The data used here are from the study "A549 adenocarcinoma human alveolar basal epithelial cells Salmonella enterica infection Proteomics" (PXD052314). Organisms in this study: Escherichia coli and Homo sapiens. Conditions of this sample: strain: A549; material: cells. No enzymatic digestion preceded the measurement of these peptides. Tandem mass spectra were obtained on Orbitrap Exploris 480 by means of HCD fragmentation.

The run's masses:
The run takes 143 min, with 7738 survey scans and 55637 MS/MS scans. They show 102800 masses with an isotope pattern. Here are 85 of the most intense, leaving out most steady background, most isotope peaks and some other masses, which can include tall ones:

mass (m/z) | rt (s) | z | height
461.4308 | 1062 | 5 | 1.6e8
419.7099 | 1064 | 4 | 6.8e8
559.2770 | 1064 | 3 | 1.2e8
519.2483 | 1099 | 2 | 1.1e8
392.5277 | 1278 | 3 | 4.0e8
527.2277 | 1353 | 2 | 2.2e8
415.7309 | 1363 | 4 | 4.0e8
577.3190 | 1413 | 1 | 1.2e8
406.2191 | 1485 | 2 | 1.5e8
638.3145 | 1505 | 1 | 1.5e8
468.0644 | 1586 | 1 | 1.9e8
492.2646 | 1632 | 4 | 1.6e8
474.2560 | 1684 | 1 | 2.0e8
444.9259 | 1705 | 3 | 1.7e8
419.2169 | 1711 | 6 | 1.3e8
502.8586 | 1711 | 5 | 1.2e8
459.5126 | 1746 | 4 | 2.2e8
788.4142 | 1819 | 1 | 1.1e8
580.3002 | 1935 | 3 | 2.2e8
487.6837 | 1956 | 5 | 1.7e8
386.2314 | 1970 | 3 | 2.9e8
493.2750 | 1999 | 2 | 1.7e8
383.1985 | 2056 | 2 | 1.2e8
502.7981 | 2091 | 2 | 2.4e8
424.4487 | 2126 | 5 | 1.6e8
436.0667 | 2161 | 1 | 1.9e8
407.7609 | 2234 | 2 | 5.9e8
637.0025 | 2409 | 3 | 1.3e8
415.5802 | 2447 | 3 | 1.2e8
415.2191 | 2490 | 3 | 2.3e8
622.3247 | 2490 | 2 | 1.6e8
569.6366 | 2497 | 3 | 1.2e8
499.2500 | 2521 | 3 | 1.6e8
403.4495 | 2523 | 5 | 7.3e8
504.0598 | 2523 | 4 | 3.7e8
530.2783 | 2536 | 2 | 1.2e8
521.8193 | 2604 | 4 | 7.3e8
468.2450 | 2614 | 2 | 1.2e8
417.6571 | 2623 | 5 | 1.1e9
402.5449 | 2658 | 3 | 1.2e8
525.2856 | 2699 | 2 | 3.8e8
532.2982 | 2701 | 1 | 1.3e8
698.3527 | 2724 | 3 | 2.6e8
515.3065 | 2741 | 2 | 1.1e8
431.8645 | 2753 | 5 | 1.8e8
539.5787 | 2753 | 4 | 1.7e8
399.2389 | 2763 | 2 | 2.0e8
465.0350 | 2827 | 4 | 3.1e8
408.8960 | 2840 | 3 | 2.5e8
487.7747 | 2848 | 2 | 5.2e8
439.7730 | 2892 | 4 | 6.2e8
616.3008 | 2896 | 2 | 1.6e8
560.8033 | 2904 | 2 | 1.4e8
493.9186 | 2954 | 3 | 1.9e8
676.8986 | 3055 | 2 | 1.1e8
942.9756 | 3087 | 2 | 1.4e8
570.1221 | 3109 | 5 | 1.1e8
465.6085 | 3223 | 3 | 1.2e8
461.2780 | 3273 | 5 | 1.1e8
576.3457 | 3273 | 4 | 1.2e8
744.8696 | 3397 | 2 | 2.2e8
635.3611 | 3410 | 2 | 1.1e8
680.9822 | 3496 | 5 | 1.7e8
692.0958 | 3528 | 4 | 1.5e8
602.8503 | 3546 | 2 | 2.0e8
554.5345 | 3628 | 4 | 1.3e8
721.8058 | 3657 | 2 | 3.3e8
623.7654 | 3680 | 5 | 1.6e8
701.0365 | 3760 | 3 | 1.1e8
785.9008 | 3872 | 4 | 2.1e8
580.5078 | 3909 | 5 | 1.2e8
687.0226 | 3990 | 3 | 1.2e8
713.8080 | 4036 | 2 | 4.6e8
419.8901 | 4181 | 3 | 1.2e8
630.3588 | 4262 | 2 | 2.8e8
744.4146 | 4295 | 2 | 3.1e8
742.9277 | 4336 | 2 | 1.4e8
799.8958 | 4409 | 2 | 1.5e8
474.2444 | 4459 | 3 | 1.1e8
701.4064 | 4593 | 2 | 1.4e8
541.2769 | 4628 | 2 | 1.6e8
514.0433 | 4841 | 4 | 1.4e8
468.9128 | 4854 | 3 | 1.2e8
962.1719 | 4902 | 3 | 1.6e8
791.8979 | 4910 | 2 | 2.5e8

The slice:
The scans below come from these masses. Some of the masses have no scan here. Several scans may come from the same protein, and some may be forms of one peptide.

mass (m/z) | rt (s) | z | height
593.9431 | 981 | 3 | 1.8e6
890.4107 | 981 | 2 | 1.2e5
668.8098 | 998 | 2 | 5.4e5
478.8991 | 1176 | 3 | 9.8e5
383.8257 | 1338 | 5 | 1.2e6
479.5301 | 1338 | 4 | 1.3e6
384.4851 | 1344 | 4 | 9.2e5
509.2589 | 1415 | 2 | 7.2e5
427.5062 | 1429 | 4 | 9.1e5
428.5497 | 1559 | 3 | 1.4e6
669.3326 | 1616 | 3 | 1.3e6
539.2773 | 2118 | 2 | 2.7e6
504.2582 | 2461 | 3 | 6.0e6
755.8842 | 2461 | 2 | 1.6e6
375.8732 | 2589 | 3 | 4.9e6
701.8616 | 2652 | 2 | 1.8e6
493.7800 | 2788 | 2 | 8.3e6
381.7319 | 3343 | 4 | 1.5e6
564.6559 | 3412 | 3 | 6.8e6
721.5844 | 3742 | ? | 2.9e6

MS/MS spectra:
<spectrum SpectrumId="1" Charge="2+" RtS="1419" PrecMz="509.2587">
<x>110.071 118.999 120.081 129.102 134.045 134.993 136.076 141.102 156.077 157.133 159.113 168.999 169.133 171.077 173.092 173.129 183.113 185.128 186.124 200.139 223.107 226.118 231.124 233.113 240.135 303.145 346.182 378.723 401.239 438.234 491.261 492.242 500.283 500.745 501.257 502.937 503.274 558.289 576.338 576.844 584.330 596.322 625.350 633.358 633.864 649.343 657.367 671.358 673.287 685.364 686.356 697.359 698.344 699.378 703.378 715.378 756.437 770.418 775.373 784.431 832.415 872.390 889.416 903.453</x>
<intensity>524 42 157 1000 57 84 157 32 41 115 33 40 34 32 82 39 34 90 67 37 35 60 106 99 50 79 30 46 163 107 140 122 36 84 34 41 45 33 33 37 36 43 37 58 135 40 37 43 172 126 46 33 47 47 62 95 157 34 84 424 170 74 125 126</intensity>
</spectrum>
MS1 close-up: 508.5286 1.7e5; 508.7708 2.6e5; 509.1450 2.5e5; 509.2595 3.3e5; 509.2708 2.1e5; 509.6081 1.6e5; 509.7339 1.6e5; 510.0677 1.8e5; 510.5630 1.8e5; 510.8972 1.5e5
Peptide call: KNGSLTNHF [0.99]
Peaks accounted for: 303.145 (y2+), 775.373 (y7+), 889.416 (y8+), 500.283 (b5+), 715.378 (b7+), 872.390 (y8-NH3+), 226.118 (b2-NH3+), 697.359 (b7-H2O+), 698.344 (b7-NH3+), 500.745 (precursor-NH3++), 110.071 (Imm-H), 120.081 (Imm-F)

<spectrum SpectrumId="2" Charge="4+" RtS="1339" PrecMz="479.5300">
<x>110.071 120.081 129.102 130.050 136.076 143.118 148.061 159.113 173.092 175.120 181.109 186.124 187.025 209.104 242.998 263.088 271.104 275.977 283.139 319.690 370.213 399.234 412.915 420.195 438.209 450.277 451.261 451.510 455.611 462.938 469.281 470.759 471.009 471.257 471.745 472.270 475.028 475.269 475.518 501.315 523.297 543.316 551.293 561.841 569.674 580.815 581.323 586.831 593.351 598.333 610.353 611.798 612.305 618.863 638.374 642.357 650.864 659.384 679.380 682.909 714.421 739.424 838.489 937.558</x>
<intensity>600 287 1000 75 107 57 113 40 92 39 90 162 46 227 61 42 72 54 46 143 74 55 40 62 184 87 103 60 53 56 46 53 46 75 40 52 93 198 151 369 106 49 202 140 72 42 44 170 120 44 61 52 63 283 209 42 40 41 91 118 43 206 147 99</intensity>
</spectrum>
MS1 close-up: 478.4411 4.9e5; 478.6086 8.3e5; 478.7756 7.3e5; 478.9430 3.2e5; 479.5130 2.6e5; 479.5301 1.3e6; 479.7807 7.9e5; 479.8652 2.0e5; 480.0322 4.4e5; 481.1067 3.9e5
Peptide call: HAGTALKNGKVVTHGGRVL [0.99]
Peaks accounted for: 501.315 (y5+), 638.374 (y6+), 319.690 (y6++), 739.424 (y7+), 370.213 (y7++), 838.489 (y8+), 937.558 (y9+), 469.281 (y9++), 561.841 (y11++), 618.863 (y12++), 412.915 (y12+++), 682.909 (y13++), 455.611 (y13+++), 569.674 (y17+++), 593.351 (y18+++), 209.104 (b2+), 438.209 (b5+), 551.293 (b6+), 472.270 (b14+++), 610.353 (y12-NH3++), 420.195 (b5-H2O+), 181.109 (a2+), 523.297 (a6+), 475.028 (precursor-H2O++++), 475.269 (precursor-NH3++++), 173.092 (internal TA), 186.124 (internal GK), 399.234 (internal NGKV), 110.071 (Imm-H), 475.518 (precursor-NH3++++ iso1)

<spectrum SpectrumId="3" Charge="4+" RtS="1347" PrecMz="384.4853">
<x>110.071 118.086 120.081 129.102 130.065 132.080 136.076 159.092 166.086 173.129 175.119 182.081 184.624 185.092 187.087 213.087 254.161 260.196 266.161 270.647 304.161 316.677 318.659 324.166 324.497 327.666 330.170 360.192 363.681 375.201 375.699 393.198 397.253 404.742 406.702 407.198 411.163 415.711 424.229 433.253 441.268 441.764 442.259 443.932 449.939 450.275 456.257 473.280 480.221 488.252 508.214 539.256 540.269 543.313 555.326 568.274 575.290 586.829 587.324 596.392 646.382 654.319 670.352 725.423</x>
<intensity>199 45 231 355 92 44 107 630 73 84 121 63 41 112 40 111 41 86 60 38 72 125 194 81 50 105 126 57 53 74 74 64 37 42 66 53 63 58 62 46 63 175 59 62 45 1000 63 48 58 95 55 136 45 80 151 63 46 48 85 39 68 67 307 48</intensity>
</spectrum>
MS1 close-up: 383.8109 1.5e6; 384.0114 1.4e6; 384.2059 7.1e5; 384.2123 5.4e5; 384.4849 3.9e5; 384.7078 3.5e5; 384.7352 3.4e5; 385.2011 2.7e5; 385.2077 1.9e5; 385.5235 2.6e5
Peptide call: unassigned

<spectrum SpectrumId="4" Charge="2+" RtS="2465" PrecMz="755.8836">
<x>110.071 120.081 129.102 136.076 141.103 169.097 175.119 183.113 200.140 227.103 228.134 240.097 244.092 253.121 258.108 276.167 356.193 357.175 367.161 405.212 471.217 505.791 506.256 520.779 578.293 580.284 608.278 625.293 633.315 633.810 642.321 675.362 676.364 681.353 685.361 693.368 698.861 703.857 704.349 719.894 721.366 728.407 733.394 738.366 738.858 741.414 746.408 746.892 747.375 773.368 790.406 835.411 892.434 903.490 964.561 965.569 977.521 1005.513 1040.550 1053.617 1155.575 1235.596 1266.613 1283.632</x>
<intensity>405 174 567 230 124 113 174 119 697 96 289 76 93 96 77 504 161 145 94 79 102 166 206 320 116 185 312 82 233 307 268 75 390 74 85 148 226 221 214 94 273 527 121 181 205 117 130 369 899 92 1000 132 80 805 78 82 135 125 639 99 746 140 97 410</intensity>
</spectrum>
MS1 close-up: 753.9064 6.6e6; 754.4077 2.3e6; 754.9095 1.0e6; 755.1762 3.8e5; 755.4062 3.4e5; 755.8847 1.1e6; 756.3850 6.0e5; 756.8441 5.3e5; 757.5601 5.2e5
Peptide call: NLQDHLNGLTETR [0.99]
Peaks accounted for: 175.119 (y1+), 276.167 (y2+), 405.212 (y3+), 506.256 (y4+), 676.364 (y6+), 790.406 (y7+), 903.490 (y8+), 1040.550 (y9+), 520.779 (y9++), 1155.575 (y10+), 578.293 (y10++), 1283.632 (y11+), 642.321 (y11++), 698.861 (y12++), 228.134 (b2+), 356.193 (b3+), 471.217 (b4+), 608.278 (b5+), 721.366 (b6+), 835.411 (b7+), 892.434 (b8+), 1005.513 (b9+), 1235.596 (b11+), 1266.613 (y11-NH3+), 633.315 (y11-H2O++), 633.810 (y11-NH3++), 200.140 (a2+), 580.284 (a5+), 693.368 (a6+), 977.521 (a9+), 747.375 (precursor-NH3++), 244.092 (internal QD), 357.175 (internal LQD), 110.071 (Imm-H)

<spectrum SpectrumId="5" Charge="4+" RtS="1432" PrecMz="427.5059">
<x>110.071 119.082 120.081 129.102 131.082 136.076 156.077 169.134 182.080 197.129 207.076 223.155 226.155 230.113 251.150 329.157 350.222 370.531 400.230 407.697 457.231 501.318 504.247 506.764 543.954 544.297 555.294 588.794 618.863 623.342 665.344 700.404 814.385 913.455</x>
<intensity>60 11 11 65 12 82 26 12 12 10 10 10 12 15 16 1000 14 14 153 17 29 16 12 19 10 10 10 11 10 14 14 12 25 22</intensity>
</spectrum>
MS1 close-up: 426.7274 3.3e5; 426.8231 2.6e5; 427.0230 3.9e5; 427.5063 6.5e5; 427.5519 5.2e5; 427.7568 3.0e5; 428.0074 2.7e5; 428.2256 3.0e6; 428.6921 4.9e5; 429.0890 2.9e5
Relative to scan 2, this peptide measures about 208.10 Da lighter. Shared peaks include scan 2's y5+ and y12++. Shifted by that mass: that scan's b5+ to 230.113 (b3+ here).
Peptide call: GTALKNGKVVTHGGRVL [0.60]
Peaks accounted for: 501.318 (y5+), 618.863 (y12++), 230.113 (b3+), 131.082 (a2+), 110.071 (Imm-H)

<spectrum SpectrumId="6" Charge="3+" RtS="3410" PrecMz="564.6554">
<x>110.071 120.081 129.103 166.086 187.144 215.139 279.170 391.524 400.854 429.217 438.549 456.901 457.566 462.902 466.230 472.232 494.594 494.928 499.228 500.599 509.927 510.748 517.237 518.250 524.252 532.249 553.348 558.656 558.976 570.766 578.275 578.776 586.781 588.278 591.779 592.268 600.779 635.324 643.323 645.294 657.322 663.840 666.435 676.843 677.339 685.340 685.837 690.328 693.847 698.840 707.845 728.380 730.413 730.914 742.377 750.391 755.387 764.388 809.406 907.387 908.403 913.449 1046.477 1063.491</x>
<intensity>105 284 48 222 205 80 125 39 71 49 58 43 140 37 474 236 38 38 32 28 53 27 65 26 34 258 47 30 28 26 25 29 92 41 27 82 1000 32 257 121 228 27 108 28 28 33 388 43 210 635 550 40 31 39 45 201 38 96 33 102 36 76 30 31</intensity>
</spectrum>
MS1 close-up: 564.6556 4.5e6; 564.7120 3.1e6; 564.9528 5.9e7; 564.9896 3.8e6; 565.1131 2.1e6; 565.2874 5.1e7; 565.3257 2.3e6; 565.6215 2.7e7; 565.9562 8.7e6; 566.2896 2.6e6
Peptide call: (ac)-AARVLIIGSGGREHTL [0.90]
Peaks accounted for: 913.449 (y9+), 553.348 (b5+), 666.435 (b6+), 730.413 (b14++), 215.139 (y2-H2O+), 558.656 (precursor-H2O+++), 558.976 (precursor-NH3+++), 110.071 (Imm-H), 730.914 (b14++ iso1)

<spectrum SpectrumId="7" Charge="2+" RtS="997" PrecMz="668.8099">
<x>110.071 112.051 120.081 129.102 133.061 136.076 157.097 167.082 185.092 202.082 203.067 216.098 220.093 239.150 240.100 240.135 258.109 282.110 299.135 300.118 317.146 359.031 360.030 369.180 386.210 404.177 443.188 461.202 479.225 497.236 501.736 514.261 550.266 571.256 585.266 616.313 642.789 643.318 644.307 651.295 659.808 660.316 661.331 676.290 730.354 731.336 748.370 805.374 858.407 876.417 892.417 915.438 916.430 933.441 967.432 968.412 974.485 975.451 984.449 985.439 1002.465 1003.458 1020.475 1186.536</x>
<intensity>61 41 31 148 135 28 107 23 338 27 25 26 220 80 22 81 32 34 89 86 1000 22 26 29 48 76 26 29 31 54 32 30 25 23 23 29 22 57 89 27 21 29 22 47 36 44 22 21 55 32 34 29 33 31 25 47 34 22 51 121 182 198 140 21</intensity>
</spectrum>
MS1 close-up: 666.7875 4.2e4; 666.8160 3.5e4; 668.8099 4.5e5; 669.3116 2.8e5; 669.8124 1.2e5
Peptide call: QKEQFSQGSPSN [0.99]
Peaks accounted for: 133.061 (y1+), 220.093 (y2+), 317.146 (y3+), 404.177 (y4+), 461.202 (y5+), 676.290 (y7+), 514.261 (b4+), 661.331 (b5+), 748.370 (b6+), 876.417 (b7+), 933.441 (b8+), 1020.475 (b9+), 202.082 (y2-H2O+), 203.067 (y2-NH3+), 299.135 (y3-H2O+), 300.118 (y3-NH3+), 443.188 (y5-H2O+), 239.150 (b2-H2O+), 240.135 (b2-NH3+), 369.180 (b3-NH3+), 497.236 (b4-NH3+), 643.318 (b5-H2O+), 644.307 (b5-NH3+), 730.354 (b6-H2O+), 731.336 (b6-NH3+), 858.407 (b7-H2O+), 915.438 (b8-H2O+), 1002.465 (b9-H2O+), 501.736 (b9-H2O++), 550.266 (b10-H2O++), 659.808 (precursor-H2O++), 157.097 (internal SP-CO), 167.082 (internal SP-H2O), 185.092 (internal SP), 216.098 (internal SQ), 240.100 (internal EQ-H2O), 258.109 (internal EQ), 120.081 (Imm-F), 660.316 (precursor-H2O++ iso1)

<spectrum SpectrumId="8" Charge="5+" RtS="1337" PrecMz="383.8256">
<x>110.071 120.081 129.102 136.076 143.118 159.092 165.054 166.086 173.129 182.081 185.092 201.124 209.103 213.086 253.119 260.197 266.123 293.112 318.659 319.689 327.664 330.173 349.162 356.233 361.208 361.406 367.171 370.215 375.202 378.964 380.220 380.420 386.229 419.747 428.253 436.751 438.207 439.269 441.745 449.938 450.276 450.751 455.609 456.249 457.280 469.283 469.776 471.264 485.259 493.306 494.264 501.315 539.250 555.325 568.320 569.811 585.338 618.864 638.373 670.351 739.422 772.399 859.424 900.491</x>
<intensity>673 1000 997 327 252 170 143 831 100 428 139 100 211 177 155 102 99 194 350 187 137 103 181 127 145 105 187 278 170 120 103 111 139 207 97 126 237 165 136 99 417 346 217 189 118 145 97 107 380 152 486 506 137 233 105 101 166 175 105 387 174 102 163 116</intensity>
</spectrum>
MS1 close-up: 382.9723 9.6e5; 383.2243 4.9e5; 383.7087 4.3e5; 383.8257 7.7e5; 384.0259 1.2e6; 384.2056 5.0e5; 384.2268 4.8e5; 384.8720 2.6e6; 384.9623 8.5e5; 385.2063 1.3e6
Same neutral mass as scan 2, in a different charge state and at about the same time. Shared peaks include scan 2's y5+, y6+, y6++, y7+, y7++, y9++, y12++ and y13+++.
Peptide call: HAGTALKNGKVVTHGGRVL [0.99]
Peaks accounted for: 501.315 (y5+), 638.373 (y6+), 319.689 (y6++), 739.422 (y7+), 370.215 (y7++), 419.747 (y8++), 469.283 (y9++), 618.864 (y12++), 455.609 (y13+++), 493.306 (y14+++), 209.103 (b2+), 266.123 (b3+), 367.171 (b4+), 438.207 (b5+), 361.208 (y7-H2O++), 349.162 (b4-H2O+), 380.220 (precursor-H2O^5), 380.420 (precursor-NH3^5), 110.071 (Imm-H)

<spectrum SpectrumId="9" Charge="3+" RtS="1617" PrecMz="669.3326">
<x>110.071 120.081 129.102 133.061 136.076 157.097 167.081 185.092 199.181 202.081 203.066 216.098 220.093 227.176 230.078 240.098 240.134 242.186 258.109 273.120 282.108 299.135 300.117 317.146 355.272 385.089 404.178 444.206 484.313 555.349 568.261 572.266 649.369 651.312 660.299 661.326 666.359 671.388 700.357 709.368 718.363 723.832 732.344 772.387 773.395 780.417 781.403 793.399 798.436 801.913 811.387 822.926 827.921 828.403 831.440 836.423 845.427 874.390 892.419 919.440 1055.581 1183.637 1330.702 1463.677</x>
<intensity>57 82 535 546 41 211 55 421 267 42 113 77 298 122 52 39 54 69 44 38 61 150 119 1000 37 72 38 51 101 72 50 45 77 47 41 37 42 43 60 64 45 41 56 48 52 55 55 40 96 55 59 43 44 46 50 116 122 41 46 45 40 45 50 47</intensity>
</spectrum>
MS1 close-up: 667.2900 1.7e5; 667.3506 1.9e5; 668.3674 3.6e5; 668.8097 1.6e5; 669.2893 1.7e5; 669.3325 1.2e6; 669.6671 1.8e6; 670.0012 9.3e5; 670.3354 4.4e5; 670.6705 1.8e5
Relative to scan 7, this peptide measures about 669.37 Da heavier. Recurring here: that scan's y1+, y2+, y3+ and y4+. Moved by the same mass: scan 7's b4+ to 1183.637 (b10+ here), b5+ to 1330.702 (b11+ here).
Peptide call: ILKEADQKEQFSQGSPSN [0.99]
Peaks accounted for: 133.061 (y1+), 220.093 (y2+), 317.146 (y3+), 404.178 (y4+), 227.176 (b2+), 355.272 (b3+), 484.313 (b4+), 555.349 (b5+), 798.436 (b7+), 1055.581 (b9+), 1183.637 (b10+), 1330.702 (b11+), 709.368 (b12++), 773.395 (b13++), 801.913 (b14++), 845.427 (b15++), 202.081 (y2-H2O+), 203.066 (y2-NH3+), 299.135 (y3-H2O+), 300.117 (y3-NH3+), 660.299 (y12-NH3++), 781.403 (b7-NH3+), 793.399 (b14-NH3++), 836.423 (b15-H2O++), 199.181 (a2+), 157.097 (internal SP-CO), 167.081 (internal SP-H2O), 185.092 (internal SP), 216.098 (internal SQ), 240.098 (internal EQ-H2O), 242.186 (internal LK), 258.109 (internal EQ), 273.120 (internal SQG), 444.206 (internal KEAD), 120.081 (Imm-F)

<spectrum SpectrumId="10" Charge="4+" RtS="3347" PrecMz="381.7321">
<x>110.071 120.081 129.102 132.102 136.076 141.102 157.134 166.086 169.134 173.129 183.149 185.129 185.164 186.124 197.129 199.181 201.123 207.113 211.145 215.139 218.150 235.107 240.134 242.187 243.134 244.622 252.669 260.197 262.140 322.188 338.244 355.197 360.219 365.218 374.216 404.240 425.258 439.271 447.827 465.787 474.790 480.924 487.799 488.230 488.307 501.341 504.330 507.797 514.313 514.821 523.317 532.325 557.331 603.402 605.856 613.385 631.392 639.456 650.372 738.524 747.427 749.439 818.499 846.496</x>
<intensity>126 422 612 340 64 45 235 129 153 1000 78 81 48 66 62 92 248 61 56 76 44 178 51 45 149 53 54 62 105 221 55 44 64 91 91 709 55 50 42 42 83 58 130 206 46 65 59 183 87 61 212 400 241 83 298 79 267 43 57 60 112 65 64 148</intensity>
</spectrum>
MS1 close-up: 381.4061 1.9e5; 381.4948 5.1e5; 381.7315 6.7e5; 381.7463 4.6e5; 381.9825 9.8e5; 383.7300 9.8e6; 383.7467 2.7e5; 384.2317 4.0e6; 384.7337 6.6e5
Peptide call: SLLPVLRSGHVKAF [0.90]
Peaks accounted for: 166.086 (y1+), 365.218 (y3+), 507.797 (y9++), 557.331 (y10++), 605.856 (y11++), 404.240 (y11+++), 201.123 (b2+), 173.129 (a2+), 110.071 (Imm-H), 120.081 (Imm-F)

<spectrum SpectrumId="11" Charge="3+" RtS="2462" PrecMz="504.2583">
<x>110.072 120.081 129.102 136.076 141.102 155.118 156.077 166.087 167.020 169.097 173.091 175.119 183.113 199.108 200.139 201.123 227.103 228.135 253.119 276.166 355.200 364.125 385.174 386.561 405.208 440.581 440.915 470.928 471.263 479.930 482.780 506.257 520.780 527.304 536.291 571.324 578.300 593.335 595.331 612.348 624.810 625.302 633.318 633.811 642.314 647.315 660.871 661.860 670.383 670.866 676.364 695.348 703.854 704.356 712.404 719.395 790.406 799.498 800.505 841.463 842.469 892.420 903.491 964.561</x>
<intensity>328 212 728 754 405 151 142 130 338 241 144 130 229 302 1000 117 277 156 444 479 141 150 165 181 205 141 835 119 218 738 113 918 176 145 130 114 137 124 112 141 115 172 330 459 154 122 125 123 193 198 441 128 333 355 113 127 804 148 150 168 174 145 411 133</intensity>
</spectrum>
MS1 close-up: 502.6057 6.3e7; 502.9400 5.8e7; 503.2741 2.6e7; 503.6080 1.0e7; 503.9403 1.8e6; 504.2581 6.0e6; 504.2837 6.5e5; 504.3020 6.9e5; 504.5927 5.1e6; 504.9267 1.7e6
The same neutral mass as scan 4, at another charge and at about the same time. The peaks in common include that scan's y2+, y3+, y4+, y6+, y7+, y8+, y9++ and y11++.
Peptide call: NLQDHLNGLTETR [0.99]
Peaks accounted for: 175.119 (y1+), 276.166 (y2+), 405.208 (y3+), 506.257 (y4+), 676.364 (y6+), 790.406 (y7+), 903.491 (y8+), 520.780 (y9++), 642.314 (y11++), 228.135 (b2+), 892.420 (b8+), 633.318 (y11-H2O++), 633.811 (y11-NH3++), 200.139 (a2+), 110.072 (Imm-H)

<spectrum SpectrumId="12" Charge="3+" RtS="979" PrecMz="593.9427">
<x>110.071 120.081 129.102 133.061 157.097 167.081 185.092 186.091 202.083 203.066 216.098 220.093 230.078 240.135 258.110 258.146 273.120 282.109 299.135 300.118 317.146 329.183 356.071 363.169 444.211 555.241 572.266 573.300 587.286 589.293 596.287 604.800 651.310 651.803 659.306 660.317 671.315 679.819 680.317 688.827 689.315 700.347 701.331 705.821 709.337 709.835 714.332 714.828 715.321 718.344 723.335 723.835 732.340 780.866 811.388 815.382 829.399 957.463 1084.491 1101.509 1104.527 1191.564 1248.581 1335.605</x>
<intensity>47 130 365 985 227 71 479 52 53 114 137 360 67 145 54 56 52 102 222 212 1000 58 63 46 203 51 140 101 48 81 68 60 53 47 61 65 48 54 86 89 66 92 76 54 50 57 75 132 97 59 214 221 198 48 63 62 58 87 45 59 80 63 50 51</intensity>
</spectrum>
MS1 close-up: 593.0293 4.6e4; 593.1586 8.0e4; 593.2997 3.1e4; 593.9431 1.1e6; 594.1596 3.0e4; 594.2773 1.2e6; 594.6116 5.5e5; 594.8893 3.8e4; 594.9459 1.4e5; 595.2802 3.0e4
Against scan 9, this peptide measures about 226.17 Da lighter. Shared peaks include that scan's y1+, y2+ and y3+. Moved by the same mass: that scan's b4+ to 258.146 (b2+ here), b5+ to 329.183 (b3+ here), b7+ to 572.266 (b5+ here), b9+ to 829.399 (b7+ here), b10+ to 957.463 (b8+ here).
Peptide call: KEADQKEQFSQGSPSN [0.99]
Peaks accounted for: 133.061 (y1+), 220.093 (y2+), 317.146 (y3+), 258.146 (b2+), 329.183 (b3+), 444.211 (b4+), 572.266 (b5+), 829.399 (b7+), 957.463 (b8+), 1104.527 (b9+), 1191.564 (b10+), 596.287 (b10++), 660.317 (b11++), 688.827 (b12++), 732.340 (b13++), 780.866 (b14++), 202.083 (y2-H2O+), 203.066 (y2-NH3+), 299.135 (y3-H2O+), 300.118 (y3-NH3+), 240.135 (b2-H2O+), 555.241 (b5-NH3+), 811.388 (b7-H2O+), 587.286 (b10-H2O++), 651.310 (b11-H2O++), 651.803 (b11-NH3++), 679.819 (b12-H2O++), 680.317 (b12-NH3++), 723.335 (b13-H2O++), 723.835 (b13-NH3++), 815.382 (b15-H2O++), 157.097 (internal SP-CO), 167.081 (internal SP-H2O), 185.092 (internal SP), 216.098 (internal SQ), 258.110 (internal EQ), 273.120 (internal SQG), 363.169 (internal QFS), 120.081 (Imm-F)

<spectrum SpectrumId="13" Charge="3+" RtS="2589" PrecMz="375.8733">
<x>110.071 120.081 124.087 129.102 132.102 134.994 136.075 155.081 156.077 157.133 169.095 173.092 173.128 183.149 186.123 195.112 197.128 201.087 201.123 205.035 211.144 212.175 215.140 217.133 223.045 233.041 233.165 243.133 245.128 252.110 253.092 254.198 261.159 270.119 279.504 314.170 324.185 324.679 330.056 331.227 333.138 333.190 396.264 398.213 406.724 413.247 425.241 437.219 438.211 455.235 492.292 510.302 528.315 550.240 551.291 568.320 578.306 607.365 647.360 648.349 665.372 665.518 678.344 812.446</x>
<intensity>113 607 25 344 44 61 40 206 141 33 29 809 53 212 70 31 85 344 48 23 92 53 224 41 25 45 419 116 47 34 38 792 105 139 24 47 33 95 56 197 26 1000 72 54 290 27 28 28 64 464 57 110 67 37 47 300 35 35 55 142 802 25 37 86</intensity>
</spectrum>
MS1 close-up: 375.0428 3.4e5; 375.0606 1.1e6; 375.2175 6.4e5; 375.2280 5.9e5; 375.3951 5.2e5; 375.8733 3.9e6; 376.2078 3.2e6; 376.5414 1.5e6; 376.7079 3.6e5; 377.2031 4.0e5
Peptide call: AEIFPLGKNH [0.99]
Peaks accounted for: 156.077 (y1+), 270.119 (y2+), 398.213 (y3+), 455.235 (y4+), 568.320 (y5+), 665.372 (y6+), 333.190 (y6++), 812.446 (y7+), 406.724 (y7++), 201.087 (b2+), 314.170 (b3+), 252.110 (y2-H2O+), 253.092 (y2-NH3+), 438.211 (y4-NH3+), 551.291 (y5-NH3+), 648.349 (y6-NH3+), 324.679 (y6-NH3++), 173.092 (a2+), 183.149 (internal PL-CO), 186.123 (internal GK), 211.144 (internal PL), 215.140 (internal EI-CO), 217.133 (internal FP-CO), 233.165 (internal IF-CO), 243.133 (internal EI), 245.128 (internal FP), 261.159 (internal IF), 413.247 (internal LGKN), 510.302 (internal PLGKN), 110.071 (Imm-H), 120.081 (Imm-F)

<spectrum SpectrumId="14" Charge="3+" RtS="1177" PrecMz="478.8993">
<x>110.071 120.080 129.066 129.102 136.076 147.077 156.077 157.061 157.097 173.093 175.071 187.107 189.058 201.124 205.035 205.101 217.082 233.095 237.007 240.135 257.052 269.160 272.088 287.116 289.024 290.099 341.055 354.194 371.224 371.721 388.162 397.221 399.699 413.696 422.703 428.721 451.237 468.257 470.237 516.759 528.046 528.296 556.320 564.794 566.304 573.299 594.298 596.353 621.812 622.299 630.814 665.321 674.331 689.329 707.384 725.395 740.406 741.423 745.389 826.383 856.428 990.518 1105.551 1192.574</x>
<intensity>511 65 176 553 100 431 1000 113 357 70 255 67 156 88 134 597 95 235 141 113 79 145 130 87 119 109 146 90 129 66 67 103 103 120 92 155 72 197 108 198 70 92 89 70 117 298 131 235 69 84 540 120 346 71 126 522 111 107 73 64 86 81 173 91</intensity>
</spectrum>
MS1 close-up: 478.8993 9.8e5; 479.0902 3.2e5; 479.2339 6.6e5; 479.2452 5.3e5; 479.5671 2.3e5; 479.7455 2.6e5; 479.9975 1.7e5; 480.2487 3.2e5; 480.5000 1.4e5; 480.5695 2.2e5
Peptide call: SSDLMRTKQTMH [0.99]
Peaks accounted for: 156.077 (y1+), 287.116 (y2+), 388.162 (y3+), 451.237 (y7++), 516.759 (y8++), 573.299 (y9++), 630.814 (y10++), 674.331 (y11++), 175.071 (b2+), 290.099 (b3+), 621.812 (y10-H2O++), 622.299 (y10-NH3++), 665.321 (y11-H2O++), 157.061 (b2-H2O+), 272.088 (b3-H2O+), 147.077 (a2+), 110.071 (Imm-H)
Another precursor seems to contribute: TMEKAGAHL (2+, m/z 479.25): 233.095 (b2+), 269.160 (y2+), 397.221 (y4+), 468.257 (y5+), 596.353 (y6+), 689.329 (b7+), 725.395 (y7+), 826.383 (b8+)

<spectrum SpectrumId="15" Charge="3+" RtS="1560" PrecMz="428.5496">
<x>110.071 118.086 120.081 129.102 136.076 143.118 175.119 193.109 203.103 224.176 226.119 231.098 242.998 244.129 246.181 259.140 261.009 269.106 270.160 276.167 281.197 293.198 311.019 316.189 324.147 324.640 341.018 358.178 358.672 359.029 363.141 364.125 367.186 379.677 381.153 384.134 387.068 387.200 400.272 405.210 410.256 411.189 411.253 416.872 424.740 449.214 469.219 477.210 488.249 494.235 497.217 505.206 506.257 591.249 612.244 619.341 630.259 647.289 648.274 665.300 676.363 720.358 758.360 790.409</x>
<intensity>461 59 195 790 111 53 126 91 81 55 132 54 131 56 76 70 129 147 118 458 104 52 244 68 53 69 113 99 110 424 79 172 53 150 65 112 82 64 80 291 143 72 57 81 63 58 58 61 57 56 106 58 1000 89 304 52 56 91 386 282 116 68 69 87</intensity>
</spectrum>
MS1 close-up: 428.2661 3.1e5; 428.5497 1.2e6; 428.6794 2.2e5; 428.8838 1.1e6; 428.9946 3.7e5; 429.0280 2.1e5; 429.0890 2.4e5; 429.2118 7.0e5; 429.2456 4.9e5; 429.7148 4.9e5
Compared with scan 4, this peptide measures about 227.13 Da lighter. Shared peaks include that scan's y1+, y2+, y3+, y4+, y6+ and y7+. Moved by the same mass: scan 4's b5+ to 381.153 (b3+ here), b6+ to 494.235 (b4+ here), b8+ to 665.300 (b6+ here).
Peptide call: QDHLNGLTETR [0.99]
Peaks accounted for: 175.119 (y1+), 276.167 (y2+), 405.210 (y3+), 506.257 (y4+), 619.341 (y5+), 676.363 (y6+), 790.409 (y7+), 381.153 (b3+), 494.235 (b4+), 665.300 (b6+), 259.140 (y2-NH3+), 387.200 (y3-H2O+), 488.249 (y4-H2O+), 363.141 (b3-H2O+), 364.125 (b3-NH3+), 477.210 (b4-NH3+), 591.249 (b5-NH3+), 647.289 (b6-H2O+), 648.274 (b6-NH3+), 324.147 (b6-H2O++), 324.640 (b6-NH3++), 203.103 (internal TE-CO), 231.098 (internal TE), 110.071 (Imm-H)

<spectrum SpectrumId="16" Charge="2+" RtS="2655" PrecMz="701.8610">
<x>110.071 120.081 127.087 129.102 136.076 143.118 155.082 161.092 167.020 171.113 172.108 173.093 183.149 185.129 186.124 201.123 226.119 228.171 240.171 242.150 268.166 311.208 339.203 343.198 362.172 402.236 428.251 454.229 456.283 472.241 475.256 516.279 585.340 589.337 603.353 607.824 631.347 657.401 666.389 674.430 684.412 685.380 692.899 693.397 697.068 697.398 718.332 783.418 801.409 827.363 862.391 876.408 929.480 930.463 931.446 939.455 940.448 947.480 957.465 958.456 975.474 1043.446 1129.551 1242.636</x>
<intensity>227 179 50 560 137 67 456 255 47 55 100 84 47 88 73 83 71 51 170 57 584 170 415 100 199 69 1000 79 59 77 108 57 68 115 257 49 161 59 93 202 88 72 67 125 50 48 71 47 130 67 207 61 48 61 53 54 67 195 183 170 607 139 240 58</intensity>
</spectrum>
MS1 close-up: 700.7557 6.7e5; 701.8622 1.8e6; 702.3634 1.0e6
Peptide call: SSKVNSDSGIPGLAA [0.99]
Peaks accounted for: 161.092 (y2+), 428.251 (y5+), 402.236 (b4+), 516.279 (b5+), 718.332 (b7+), 862.391 (b9+), 975.474 (b10+), 1129.551 (b12+), 1242.636 (b13+), 957.465 (b10-H2O+), 958.456 (b10-NH3+), 947.480 (a10+), 242.150 (internal GLA), 268.166 (internal GIP), 339.203 (internal PGLA)

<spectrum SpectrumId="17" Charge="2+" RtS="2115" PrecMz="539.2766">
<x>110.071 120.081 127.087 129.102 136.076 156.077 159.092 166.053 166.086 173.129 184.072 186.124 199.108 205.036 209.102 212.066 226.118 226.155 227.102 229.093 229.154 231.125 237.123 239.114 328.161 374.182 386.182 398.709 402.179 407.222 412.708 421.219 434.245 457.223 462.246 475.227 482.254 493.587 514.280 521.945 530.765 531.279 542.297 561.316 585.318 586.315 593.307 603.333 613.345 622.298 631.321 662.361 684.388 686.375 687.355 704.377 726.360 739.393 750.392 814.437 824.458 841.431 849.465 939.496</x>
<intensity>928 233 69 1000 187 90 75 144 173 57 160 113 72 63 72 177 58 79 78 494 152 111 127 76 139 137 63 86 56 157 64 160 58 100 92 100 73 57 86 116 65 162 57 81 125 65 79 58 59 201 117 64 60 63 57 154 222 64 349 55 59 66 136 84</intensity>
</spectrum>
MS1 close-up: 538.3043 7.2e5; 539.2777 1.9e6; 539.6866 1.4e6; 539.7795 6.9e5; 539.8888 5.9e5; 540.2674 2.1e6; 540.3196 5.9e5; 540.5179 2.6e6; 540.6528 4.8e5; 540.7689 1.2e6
Peptide call: NNVKFTHAF [0.99]
Peaks accounted for: 166.086 (y1+), 237.123 (y2+), 374.182 (y3+), 475.227 (y4+), 622.298 (y5+), 750.392 (y6+), 849.465 (y7+), 482.254 (y8++), 229.093 (b2+), 328.161 (b3+), 704.377 (b6+), 841.431 (b7+), 421.219 (b7++), 457.223 (y4-H2O+), 212.066 (b2-NH3+), 585.318 (b5-H2O+), 412.708 (b7-NH3++), 530.765 (precursor-NH3++), 209.102 (internal HA), 239.114 (internal TH), 386.182 (internal FTH), 514.280 (internal KFTH), 110.071 (Imm-H), 120.081 (Imm-F)

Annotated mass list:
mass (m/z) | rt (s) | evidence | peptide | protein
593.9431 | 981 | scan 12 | KEADQKEQFSQGSPSN | TIGAR
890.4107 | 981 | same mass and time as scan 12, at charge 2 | KEADQKEQFSQGSPSN | TIGAR
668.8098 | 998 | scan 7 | QKEQFSQGSPSN | TIGAR
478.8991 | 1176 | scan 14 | SSDLMRTKQTMH | TIGAR
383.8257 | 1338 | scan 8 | HAGTALKNGKVVTHGGRVL | GART
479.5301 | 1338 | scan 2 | HAGTALKNGKVVTHGGRVL | GART
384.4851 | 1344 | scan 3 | unknown | -
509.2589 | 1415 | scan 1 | KNGSLTNHF | GART
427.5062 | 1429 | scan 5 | GTALKNGKVVTHGGRVL (uncertain) | GART, if the peptide is right
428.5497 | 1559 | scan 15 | QDHLNGLTETR | TIGAR
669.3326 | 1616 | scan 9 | ILKEADQKEQFSQGSPSN | TIGAR
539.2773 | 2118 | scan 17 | NNVKFTHAF | TIGAR
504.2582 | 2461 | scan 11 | NLQDHLNGLTETR | TIGAR
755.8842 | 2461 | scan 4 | NLQDHLNGLTETR | TIGAR
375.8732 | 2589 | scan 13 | AEIFPLGKNH | TIGAR
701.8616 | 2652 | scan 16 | SSKVNSDSGIPGLAA | TIGAR
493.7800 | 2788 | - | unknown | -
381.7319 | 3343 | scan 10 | SLLPVLRSGHVKAF | GART
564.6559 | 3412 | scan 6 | (ac)-AARVLIIGSGGREHTL | GART
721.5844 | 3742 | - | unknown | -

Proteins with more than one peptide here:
- Scans 1, 2, 6, 8 and 10: 4 peptides of Trifunctional purine biosynthetic protein adenosine-3 (GART, P22102). These scans cover residues 2-17, 369-387, 665-678 and 793-801 of its 1010 residues. Scan 5 may belong here too.
- Scans 4, 7, 9, 11, 12, 13, 14, 15, 16 and 17: 9 peptides of Fructose-2,6-bisphosphatase TIGAR (TIGAR, Q9NQ88). These scans cover residues 47-67, 143-160, 167-191 and 258-270 of its 270 residues.